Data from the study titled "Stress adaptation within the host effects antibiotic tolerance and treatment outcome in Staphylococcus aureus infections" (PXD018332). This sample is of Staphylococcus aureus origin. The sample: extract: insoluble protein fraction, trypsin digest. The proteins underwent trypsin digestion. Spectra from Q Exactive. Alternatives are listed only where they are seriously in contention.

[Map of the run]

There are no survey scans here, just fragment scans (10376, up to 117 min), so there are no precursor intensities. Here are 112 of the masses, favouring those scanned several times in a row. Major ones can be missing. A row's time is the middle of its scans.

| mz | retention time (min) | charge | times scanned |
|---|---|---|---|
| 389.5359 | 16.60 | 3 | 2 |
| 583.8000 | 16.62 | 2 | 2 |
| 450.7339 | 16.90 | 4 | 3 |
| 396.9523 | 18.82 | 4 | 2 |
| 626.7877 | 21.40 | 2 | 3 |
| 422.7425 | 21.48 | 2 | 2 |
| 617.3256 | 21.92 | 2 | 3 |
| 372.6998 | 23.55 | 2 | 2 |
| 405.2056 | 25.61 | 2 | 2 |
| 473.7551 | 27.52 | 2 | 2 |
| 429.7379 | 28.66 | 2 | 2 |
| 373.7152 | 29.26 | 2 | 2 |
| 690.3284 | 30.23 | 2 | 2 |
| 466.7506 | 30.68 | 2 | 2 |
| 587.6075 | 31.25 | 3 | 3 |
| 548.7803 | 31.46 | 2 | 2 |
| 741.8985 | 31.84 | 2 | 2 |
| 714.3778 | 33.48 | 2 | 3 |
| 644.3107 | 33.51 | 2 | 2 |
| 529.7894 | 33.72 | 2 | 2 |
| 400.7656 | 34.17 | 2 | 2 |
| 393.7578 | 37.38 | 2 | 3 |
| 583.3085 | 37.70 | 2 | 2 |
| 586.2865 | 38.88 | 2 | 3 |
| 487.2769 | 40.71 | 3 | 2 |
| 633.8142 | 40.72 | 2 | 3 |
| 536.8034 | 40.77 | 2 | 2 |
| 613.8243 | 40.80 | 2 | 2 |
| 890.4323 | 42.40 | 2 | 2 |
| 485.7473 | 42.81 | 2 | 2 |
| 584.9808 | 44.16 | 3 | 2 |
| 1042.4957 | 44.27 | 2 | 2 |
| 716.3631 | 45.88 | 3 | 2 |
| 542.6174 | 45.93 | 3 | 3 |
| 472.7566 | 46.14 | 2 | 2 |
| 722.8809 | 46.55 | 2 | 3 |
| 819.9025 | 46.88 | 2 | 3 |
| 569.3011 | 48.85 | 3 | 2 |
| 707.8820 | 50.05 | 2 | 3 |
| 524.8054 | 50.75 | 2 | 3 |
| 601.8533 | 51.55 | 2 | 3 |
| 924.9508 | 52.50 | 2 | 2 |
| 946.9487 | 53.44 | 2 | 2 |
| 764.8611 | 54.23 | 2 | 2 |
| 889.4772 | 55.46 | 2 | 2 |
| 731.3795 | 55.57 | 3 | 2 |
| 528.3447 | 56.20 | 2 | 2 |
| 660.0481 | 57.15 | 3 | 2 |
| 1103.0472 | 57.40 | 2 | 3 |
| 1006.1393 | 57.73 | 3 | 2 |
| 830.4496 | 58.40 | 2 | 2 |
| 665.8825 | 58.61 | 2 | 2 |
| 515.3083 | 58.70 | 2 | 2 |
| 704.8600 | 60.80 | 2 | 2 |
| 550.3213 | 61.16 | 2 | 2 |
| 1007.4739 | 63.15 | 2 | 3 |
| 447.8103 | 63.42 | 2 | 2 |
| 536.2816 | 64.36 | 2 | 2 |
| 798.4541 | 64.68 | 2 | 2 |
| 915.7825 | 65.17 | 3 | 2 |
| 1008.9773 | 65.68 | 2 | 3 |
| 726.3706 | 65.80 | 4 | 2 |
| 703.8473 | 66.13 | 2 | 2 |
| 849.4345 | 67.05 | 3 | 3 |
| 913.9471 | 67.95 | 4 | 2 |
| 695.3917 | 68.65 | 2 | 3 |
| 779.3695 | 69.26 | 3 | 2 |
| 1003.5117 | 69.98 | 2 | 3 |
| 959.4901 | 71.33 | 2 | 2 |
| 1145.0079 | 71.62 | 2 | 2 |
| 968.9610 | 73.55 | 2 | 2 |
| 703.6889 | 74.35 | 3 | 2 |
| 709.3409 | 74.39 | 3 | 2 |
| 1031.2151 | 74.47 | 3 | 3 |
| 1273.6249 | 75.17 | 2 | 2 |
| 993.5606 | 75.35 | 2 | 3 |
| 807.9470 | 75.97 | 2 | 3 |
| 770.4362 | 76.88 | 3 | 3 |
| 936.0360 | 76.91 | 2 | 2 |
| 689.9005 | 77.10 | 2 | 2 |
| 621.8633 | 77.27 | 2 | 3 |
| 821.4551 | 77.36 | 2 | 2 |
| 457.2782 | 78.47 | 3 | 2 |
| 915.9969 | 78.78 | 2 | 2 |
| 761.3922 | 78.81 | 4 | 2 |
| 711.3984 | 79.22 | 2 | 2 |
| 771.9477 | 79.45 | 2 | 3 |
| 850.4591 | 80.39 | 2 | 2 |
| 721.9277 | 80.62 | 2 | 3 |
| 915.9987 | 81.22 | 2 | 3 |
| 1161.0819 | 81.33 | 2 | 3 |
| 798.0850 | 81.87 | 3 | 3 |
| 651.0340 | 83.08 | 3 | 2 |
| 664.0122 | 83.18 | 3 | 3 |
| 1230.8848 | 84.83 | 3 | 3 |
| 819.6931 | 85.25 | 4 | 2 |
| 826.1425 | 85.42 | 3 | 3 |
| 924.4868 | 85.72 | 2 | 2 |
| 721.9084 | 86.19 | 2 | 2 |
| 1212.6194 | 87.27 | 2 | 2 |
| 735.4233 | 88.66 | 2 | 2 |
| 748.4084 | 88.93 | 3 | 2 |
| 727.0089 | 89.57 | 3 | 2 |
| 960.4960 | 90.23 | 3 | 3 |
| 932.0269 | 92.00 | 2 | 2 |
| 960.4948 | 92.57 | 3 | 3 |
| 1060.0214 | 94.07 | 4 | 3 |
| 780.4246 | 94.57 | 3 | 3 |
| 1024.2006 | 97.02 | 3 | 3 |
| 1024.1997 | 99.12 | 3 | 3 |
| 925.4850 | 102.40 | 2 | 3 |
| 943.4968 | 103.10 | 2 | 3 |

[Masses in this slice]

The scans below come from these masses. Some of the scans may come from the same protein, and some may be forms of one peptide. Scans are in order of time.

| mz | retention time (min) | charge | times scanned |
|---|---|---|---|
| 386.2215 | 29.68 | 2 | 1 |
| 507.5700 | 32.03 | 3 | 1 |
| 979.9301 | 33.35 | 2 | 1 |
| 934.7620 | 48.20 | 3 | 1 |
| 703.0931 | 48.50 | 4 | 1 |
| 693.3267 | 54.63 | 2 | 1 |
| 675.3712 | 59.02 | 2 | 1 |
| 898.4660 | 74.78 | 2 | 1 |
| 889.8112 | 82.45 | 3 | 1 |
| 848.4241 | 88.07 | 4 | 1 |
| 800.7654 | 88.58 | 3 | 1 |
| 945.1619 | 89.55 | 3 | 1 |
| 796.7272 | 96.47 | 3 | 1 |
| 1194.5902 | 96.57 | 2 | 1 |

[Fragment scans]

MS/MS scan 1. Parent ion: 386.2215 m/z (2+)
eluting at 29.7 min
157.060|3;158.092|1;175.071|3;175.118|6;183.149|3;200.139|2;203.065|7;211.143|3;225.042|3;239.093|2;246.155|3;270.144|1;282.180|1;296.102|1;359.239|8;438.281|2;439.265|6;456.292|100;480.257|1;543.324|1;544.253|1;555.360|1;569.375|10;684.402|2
Candidates:
#1 SDIPLAR 0.99
Protein: Homoserine kinase (thrB, P65228)
Peak identities:
  175.118 y1
  246.155 y2
  359.239 y3
  456.292 y4
  569.375 y5
  684.402 y6
  203.065 b2
  158.092 y1-17
  438.281 y4-18
  439.265 y4-17
  175.071 a2
  183.149 int IP-28
  211.143 int IP
  282.180 int PLA

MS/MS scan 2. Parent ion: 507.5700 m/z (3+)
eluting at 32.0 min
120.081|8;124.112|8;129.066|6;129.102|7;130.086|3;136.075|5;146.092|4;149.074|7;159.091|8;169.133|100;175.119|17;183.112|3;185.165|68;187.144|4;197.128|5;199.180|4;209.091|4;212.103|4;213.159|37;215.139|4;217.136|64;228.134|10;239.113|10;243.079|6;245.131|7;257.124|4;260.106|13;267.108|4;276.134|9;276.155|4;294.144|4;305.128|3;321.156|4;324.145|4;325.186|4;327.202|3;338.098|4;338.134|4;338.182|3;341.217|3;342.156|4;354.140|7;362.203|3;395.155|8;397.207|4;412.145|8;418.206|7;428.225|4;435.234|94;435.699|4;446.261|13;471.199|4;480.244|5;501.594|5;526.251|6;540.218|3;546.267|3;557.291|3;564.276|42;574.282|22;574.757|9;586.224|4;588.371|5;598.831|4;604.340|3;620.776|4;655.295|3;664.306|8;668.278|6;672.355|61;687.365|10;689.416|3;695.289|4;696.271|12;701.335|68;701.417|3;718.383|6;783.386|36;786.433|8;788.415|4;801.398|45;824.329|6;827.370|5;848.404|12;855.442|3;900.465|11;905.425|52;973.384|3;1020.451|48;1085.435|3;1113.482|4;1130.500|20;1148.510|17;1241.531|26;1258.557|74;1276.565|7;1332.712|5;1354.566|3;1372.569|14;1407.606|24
Candidates:
#1 LMQQDGFHEPYR 0.99
Protein: Homoserine kinase (thrB, P65228)
Peak identities:
  175.119 y1
  338.182 y2
  435.234 y3
  564.276 y4
  701.335 y5
  848.404 y6
  905.425 y7
  1020.451 y8
  1148.510 y9
  574.757 y9^2+
  1276.565 y10
  1407.606 y11
  245.131 b2
  321.156 y2-17
  418.206 y3-17
  546.267 y4-18
  1130.500 y9-18
  1258.557 y10-18
  217.136 a2
  239.113 int HE-28
  257.124 int QQ
  260.106 int MQ
  267.108 int HE
  342.156 int GFH
  471.199 int GFHE
  120.081 Imm-F
  136.075 Imm-Y

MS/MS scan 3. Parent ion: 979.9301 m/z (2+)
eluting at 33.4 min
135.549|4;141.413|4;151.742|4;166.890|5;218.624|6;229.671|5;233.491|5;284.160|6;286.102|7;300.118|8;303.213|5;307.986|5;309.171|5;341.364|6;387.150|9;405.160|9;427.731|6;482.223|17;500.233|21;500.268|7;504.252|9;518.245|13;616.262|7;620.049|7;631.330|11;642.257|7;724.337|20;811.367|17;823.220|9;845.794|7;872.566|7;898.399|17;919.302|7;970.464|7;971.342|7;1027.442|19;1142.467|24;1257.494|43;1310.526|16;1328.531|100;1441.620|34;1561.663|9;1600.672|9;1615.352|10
Candidates:
#1 TSESLIADDESSGYNNTR 0.99
Protein: DNA mismatch repair protein MutL (mutL, A0A2C9TUK6)
Peak identities:
  504.252 y4
  724.337 y6
  811.367 y7
  898.399 y8
  1027.442 y9
  1142.467 y10
  1257.494 y11
  1328.531 y12
  1441.620 y13
  405.160 b4
  518.245 b5
  631.330 b6
  1310.526 y12-18
  300.118 b3-18
  387.150 b4-18
  500.233 b5-18

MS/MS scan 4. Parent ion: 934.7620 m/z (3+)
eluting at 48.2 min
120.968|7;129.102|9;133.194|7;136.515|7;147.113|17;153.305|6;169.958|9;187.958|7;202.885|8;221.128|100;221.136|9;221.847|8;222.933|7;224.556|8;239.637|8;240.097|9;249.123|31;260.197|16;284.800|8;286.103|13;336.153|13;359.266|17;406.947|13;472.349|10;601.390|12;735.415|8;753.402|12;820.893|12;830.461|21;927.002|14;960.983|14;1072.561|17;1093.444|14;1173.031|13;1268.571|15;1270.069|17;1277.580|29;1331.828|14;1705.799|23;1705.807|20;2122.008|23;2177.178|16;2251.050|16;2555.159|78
Candidates:
#1 TFSSEESNSKPFMEENQNDEIVIK 0.99
Protein: DNA mismatch repair protein MutL (mutL, A0A2C9TUK6)
Peak identities:
  147.113 y1
  260.197 y2
  359.266 y3
  472.349 y4
  601.390 y5
  830.461 y7
  1072.561 y9
  1705.807 y14
  2122.008 y18
  2251.050 y19
  1277.580 y22^2+
  249.123 b2
  336.153 b3
  129.102 y1-18
  1268.571 y22-18^2+
  221.128 a2

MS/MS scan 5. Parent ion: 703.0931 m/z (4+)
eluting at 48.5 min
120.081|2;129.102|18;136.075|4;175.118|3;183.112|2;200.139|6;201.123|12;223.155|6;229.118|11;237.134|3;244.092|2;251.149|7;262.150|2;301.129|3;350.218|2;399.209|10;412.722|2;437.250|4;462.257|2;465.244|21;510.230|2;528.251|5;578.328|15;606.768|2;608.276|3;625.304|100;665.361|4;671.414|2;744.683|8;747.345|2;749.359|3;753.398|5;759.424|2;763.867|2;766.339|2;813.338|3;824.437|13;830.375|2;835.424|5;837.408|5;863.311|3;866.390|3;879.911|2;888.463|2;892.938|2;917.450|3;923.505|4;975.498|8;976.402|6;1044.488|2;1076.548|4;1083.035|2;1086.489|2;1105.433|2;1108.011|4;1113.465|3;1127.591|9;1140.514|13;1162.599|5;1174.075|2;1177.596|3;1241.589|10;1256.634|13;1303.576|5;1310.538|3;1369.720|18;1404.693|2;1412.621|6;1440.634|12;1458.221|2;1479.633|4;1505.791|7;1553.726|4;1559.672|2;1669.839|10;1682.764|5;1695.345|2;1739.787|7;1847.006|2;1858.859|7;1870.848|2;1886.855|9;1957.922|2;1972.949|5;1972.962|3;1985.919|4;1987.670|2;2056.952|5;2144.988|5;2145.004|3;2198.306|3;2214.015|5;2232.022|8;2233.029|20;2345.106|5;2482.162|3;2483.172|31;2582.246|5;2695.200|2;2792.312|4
Candidates:
#1 DLVHISGDTSDYHIEGFVAKPEHSR 0.99
Protein: DNA mismatch repair protein MutL (mutL, A0A2C9TUK6)
Peak identities:
  175.118 y1
  262.150 y2
  399.209 y3
  528.251 y4
  625.304 y5
  753.398 y6
  824.437 y7
  412.722 y7^2+
  923.505 y8
  462.257 y8^2+
  1127.591 y10
  1256.634 y11
  1369.720 y12
  1669.839 y14
  835.424 y14^2+
  892.938 y15^2+
  1972.949 y17
  1044.488 y18^2+
  2145.004 y19
  2232.022 y20
  744.683 y20^3+
  2345.106 y21
  2482.162 y22
  1241.589 y22^2+
  229.118 b2
  465.244 b4
  578.328 b5
  665.361 b6
  837.408 b8
  1140.514 b11
  1303.576 b12
  1440.634 b13
  1553.726 b14
  1682.764 b15
  1739.787 b16
  1886.855 b17
  1985.919 b18
  2056.952 b19
  608.276 y5-17
  2214.015 y20-18
  1108.011 y20-17^2+
  201.123 a2
  437.250 a4
  1858.859 a17
  1957.922 a18
  200.139 int AK
  223.155 int HI-28
  237.134 int VH
  251.149 int HI
  301.129 int YH
  350.218 int LVH
  120.081 Imm-F
  136.075 Imm-Y
  2233.029 y20 isotope

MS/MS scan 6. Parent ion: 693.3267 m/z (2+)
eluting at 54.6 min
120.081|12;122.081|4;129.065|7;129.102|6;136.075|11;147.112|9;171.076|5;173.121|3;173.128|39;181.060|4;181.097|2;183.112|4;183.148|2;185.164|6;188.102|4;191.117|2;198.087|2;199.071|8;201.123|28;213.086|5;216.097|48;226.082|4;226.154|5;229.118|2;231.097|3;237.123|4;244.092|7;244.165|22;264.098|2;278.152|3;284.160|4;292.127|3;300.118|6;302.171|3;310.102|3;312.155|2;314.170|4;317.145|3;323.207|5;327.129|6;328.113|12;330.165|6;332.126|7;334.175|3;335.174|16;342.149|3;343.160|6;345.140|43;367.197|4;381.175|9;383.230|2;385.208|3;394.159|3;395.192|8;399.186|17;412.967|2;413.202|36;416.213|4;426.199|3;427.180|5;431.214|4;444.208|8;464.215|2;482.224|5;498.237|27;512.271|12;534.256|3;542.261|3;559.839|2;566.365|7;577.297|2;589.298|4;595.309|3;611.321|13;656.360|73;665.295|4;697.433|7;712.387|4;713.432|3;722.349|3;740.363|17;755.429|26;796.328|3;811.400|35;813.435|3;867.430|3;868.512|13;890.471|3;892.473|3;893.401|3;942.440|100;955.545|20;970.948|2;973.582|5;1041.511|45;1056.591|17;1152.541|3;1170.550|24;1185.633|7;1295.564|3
Candidates:
#1 TNEVMAEIYGMK 0.99
Protein: DNA mismatch repair protein MutL (mutL, A0A2C9TUK6)
Peak identities:
  147.112 y1
  278.152 y2
  335.174 y3
  498.237 y4
  611.321 y5
  740.363 y6
  811.400 y7
  942.440 y8
  1041.511 y9
  1170.550 y10
  216.097 b2
  345.140 b3
  444.208 b4
  129.102 y1-18
  722.349 y6-18
  1152.541 y10-18
  198.087 b2-18
  199.071 b2-17
  327.129 b3-18
  328.113 b3-17
  426.199 b4-18
  427.180 b4-17
  188.102 a2
  317.145 a3
  416.213 a4
  201.123 int EV-28
  226.082 int NE-18
  229.118 int EV
  244.092 int NE
  314.170 int AEI
  332.126 int MAE
  334.175 int IYG
  343.160 int NEV
  136.075 Imm-Y

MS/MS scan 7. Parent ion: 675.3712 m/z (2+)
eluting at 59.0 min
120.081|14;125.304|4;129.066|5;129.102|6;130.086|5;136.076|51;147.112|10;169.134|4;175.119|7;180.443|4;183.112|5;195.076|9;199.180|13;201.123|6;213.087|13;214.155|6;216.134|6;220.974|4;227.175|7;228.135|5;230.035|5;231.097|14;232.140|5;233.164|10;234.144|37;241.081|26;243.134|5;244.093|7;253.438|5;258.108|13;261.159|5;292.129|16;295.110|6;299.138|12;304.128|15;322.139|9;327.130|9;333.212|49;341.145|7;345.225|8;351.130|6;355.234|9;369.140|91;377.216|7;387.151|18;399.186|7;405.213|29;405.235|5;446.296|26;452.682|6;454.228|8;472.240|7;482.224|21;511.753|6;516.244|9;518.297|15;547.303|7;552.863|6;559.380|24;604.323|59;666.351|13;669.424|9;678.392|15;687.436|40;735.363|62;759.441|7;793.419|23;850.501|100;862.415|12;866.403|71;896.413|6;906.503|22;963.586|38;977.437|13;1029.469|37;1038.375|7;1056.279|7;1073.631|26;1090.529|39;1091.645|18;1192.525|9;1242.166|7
Candidates:
#1 EEQLYQLIVSK 0.99
Protein: DNA mismatch repair protein MutL (mutL, A0A2C9TUK6)
Peak identities:
  147.112 y1
  234.144 y2
  333.212 y3
  446.296 y4
  559.380 y5
  687.436 y6
  850.501 y7
  963.586 y8
  1091.645 y9
  387.151 b3
  129.102 y1-18
  130.086 y1-17
  216.134 y2-18
  669.424 y6-18
  1073.631 y9-18
  241.081 b2-18
  369.140 b3-18
  482.224 b4-18
  231.097 a2
  199.180 int LI-28
  227.175 int LI
  258.108 int EQ
  292.129 int YQ
  355.234 int QLI
  405.213 int QLY
  518.297 int LYQL
  136.076 Imm-Y
Probably mixed in: ASYYMMGAMLGR/2 at m/z 675.80, with y1 175.119, y2 232.140, b3 322.139, y3 345.225, y5 547.303, y6 604.323, y7 735.363, y8 866.403, y9 1029.469, y10 1192.525

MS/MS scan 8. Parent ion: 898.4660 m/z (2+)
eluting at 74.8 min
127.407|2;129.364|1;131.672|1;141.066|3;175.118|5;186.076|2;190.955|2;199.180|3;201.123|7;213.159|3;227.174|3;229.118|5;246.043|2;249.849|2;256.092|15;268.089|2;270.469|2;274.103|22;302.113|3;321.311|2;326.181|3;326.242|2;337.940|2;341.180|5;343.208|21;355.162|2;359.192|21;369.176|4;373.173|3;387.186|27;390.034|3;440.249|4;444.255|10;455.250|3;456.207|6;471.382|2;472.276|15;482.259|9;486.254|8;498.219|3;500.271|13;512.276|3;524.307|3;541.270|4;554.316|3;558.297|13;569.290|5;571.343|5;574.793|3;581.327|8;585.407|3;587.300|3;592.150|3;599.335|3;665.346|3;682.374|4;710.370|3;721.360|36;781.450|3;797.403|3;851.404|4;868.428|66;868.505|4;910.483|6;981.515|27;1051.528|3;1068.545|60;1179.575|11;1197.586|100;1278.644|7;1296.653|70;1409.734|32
Candidates:
#1 GTDILVESLFYNTPAR 0.99
Protein: DNA mismatch repair protein MutL (mutL, A0A2C9TUK6)
Peak identities:
  175.118 y1
  343.208 y3
  444.255 y4
  558.297 y5
  721.360 y6
  868.428 y7
  981.515 y8
  1068.545 y9
  1197.586 y10
  1296.653 y11
  1409.734 y12
  274.103 b3
  387.186 b4
  500.271 b5
  599.335 b6
  326.181 y3-17
  541.270 y5-17
  851.404 y7-17
  1179.575 y10-18
  1278.644 y11-18
  141.066 b2-18
  256.092 b3-18
  369.176 b4-18
  482.259 b5-18
  581.327 b6-18
  710.370 b7-18
  797.403 b8-18
  910.483 b9-18
  359.192 a4
  472.276 a5
  571.343 a6
  199.180 int IL-28
  201.123 int SL
  213.159 int LV
  227.174 int IL
  229.118 int DI
  326.242 int ILV

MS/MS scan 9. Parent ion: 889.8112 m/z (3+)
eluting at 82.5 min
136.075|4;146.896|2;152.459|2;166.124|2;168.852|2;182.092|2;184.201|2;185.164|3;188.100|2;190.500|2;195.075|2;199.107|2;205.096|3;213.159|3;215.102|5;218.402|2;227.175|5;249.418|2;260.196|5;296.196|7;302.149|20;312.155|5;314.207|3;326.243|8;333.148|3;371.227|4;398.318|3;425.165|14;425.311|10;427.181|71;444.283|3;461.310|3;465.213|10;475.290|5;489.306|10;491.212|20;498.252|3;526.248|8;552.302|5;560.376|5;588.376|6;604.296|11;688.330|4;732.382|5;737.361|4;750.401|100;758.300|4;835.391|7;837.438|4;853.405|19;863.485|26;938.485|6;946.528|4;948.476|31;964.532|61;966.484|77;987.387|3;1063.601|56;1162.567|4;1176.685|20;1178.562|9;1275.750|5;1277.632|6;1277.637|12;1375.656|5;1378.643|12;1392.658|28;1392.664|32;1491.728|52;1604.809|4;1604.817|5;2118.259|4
Candidates:
#1 ETSVAHIDIPDVDVIVTIPTYELK 0.98
Protein: Homoserine kinase (thrB, P65228)
Peak identities:
  260.196 y2
  552.302 y4
  750.401 y6
  863.485 y7
  964.532 y8
  1063.601 y9
  1176.685 y10
  1275.750 y11
  853.405 b8
  966.484 b9
  1178.562 b11
  1277.637 b12
  1392.664 b13
  1491.728 b14
  1604.817 b15
  371.227 y3-18
  732.382 y6-18
  946.528 y8-18
  835.391 b8-18
  948.476 b9-18
  737.361 b14-18^2+
  185.164 int VI-28
  199.107 int PT
  213.159 int VI
  215.102 int DV
  296.196 int IVT-18
  312.155 int PDV
  314.207 int IVT
  427.181 int PDVD
  491.212 int PTYE
  526.248 int PDVDV
  604.296 int PTYEL
  136.075 Imm-Y

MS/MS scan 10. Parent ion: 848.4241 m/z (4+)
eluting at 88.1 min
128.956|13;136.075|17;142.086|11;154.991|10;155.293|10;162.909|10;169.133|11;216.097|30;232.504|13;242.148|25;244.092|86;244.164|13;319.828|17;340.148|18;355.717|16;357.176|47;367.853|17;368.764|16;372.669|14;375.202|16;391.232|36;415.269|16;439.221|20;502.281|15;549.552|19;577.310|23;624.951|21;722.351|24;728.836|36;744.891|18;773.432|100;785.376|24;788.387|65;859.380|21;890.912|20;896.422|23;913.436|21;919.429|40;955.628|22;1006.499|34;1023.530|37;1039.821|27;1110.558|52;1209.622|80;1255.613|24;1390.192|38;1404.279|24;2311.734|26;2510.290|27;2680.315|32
Candidates:
#1 NELQQVGIMLEHFGGHDYIVSSYPVWFPK 0.90
Protein: DNA mismatch repair protein MutL (mutL, A0A2C9TUK6)
Peak identities:
  244.164 y2
  391.232 y3
  577.310 y4
  773.432 y6
  1023.530 y8
  1110.558 y9
  1209.622 y10
  244.092 b2
  357.176 b3
  1006.499 y8-17
  340.148 b3-17
  216.097 a2
  242.148 int LQ
  136.075 Imm-Y

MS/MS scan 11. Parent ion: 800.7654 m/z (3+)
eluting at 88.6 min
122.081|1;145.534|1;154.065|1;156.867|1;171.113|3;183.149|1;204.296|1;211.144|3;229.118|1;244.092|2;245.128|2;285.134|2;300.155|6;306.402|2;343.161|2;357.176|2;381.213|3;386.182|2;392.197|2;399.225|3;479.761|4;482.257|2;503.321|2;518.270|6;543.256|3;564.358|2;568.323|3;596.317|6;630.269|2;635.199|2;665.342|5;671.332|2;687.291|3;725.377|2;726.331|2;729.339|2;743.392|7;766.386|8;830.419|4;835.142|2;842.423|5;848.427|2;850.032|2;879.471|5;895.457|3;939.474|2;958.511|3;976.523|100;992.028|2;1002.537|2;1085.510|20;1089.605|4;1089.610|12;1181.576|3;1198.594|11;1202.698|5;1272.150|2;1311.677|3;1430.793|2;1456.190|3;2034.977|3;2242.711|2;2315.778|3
Candidates:
#1 IGEVTNEVQDLLIPLTFHFSK 0.99
Protein: DNA mismatch repair protein MutL (mutL, A0A2C9TUK6)
Peak identities:
  381.213 y3
  518.270 y4
  665.342 y5
  766.386 y6
  879.471 y7
  976.523 y8
  1089.610 y9
  1202.698 y10
  1430.793 y12
  171.113 b2
  300.155 b3
  399.225 b4
  842.423 b8
  1085.510 b10
  1198.594 b11
  1311.677 b12
  958.511 y8-18
  479.761 y8-18^2+
  482.257 b5-18
  726.331 b7-17
  1181.576 b11-17
  183.149 int IP-28
  211.144 int IP
  229.118 int EV
  244.092 int NE
  285.134 int FH
  343.161 int NEV
  357.176 int EVQ
  386.182 int TFH
  596.317 int PLTFH

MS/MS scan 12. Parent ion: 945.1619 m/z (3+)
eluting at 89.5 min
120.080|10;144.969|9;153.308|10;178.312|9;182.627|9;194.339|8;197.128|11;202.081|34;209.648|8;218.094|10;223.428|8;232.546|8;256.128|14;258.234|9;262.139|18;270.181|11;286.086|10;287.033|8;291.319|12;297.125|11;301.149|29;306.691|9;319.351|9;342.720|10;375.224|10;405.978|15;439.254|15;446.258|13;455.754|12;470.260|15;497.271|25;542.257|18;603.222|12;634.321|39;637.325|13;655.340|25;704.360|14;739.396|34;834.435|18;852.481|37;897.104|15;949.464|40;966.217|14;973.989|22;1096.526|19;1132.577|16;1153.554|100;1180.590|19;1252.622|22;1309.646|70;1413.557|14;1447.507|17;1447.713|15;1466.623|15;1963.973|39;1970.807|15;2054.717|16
Candidates:
#1 SNVLELTIPASTANLGVGFDSIGMALDK 0.90
Protein: Homoserine kinase (thrB, P65228)
Peak identities:
  262.139 y2
  375.224 y3
  446.258 y4
  634.321 y6
  834.435 y8
  949.464 y9
  1096.526 y10
  1153.554 y11
  1252.622 y12
  1309.646 y13
  1963.973 y20
  202.081 b2
  301.149 b3
  739.396 b7-18
  852.481 b8-18
  256.128 int PAS
  270.181 int LGV
  542.257 int PASTAN
  120.080 Imm-F

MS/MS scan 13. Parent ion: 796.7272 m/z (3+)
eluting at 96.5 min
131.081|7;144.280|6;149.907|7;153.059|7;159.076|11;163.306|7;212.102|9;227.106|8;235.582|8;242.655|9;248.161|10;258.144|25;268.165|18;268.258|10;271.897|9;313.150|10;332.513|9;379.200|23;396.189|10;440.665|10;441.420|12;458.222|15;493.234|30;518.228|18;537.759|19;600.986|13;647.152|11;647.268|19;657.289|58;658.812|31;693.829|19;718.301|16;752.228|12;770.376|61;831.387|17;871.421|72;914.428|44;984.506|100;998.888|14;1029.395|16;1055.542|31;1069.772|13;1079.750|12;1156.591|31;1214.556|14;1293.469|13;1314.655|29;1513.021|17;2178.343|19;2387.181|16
Candidates:
#1 TGVEMEALTAASATALTIYDMTK 0.99
Protein: Cyclic pyranopterin monophosphate synthase (moaC, P65394)
Peak identities:
  248.161 y2
  379.200 y3
  657.289 y5
  770.376 y6
  871.421 y7
  984.506 y8
  1055.542 y9
  1156.591 y10
  1314.655 y12
  159.076 b2
  258.144 b3
  518.228 b5
  647.268 b6
  718.301 b7
  831.387 b8
  914.428 b9-18
  1214.556 b13-18
  131.081 a2

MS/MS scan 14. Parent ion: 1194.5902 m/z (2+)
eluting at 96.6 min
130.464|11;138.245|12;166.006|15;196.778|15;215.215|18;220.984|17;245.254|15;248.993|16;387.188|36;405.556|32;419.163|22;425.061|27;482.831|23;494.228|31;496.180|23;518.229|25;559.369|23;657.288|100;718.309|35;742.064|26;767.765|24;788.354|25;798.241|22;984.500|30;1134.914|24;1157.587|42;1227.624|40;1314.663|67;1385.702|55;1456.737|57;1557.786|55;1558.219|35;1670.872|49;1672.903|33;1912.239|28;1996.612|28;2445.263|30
Same neutral mass as scan 13, at another charge and at about the same time. Recurring here: that scan's b5, b7, y5, y8 and y12.
Candidates:
#1 TGVEMEALTAASATALTIYDMTK 0.99
Protein: Cyclic pyranopterin monophosphate synthase (moaC, P65394)
Peak identities:
  494.228 y4
  657.288 y5
  984.500 y8
  1227.624 y11
  1314.663 y12
  1385.702 y13
  1456.737 y14
  1557.786 y15
  1670.872 y16
  387.188 b4
  518.229 b5
  718.309 b7

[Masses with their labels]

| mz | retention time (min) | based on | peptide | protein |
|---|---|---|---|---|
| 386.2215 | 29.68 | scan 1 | SDIPLAR | thrB |
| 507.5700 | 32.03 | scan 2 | LMQQDGFHEPYR | thrB |
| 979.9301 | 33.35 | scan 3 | TSESLIADDESSGYNNTR | mutL |
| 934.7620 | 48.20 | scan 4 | TFSSEESNSKPFMEENQNDEIVIK | mutL |
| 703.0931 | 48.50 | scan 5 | DLVHISGDTSDYHIEGFVAKPEHSR | mutL |
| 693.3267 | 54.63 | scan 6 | TNEVMAEIYGMK | mutL |
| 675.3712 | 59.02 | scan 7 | EEQLYQLIVSK | mutL |
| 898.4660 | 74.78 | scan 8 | GTDILVESLFYNTPAR | mutL |
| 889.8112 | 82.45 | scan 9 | ETSVAHIDIPDVDVIVTIPTYELK | thrB |
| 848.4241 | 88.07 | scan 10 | NELQQVGIMLEHFGGHDYIVSSYPVWFPK | mutL |
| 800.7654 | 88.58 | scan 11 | IGEVTNEVQDLLIPLTFHFSK | mutL |
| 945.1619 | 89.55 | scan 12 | SNVLELTIPASTANLGVGFDSIGMALDK | thrB |
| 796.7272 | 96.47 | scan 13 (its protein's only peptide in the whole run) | TGVEMEALTAASATALTIYDMTK | moaC (rests on one peptide) |
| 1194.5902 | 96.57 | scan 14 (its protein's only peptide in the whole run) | TGVEMEALTAASATALTIYDMTK | moaC (rests on one peptide) |

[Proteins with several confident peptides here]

- Scans 1, 2, 9 and 12: 4 peptides of Homoserine kinase (thrB, P65228). These scans cover residues 2-29, 87-93, 155-178 and 220-231 of its 304 residues.
- Scans 3, 4, 5, 6, 7, 8, 10 and 11: 8 peptides of DNA mismatch repair protein MutL (mutL, A0A2C9TUK6). These scans cover residues 141-156, 204-215, 219-243, 310-320, 369-392, 403-420, 521-541 and 552-580 of its 669 residues.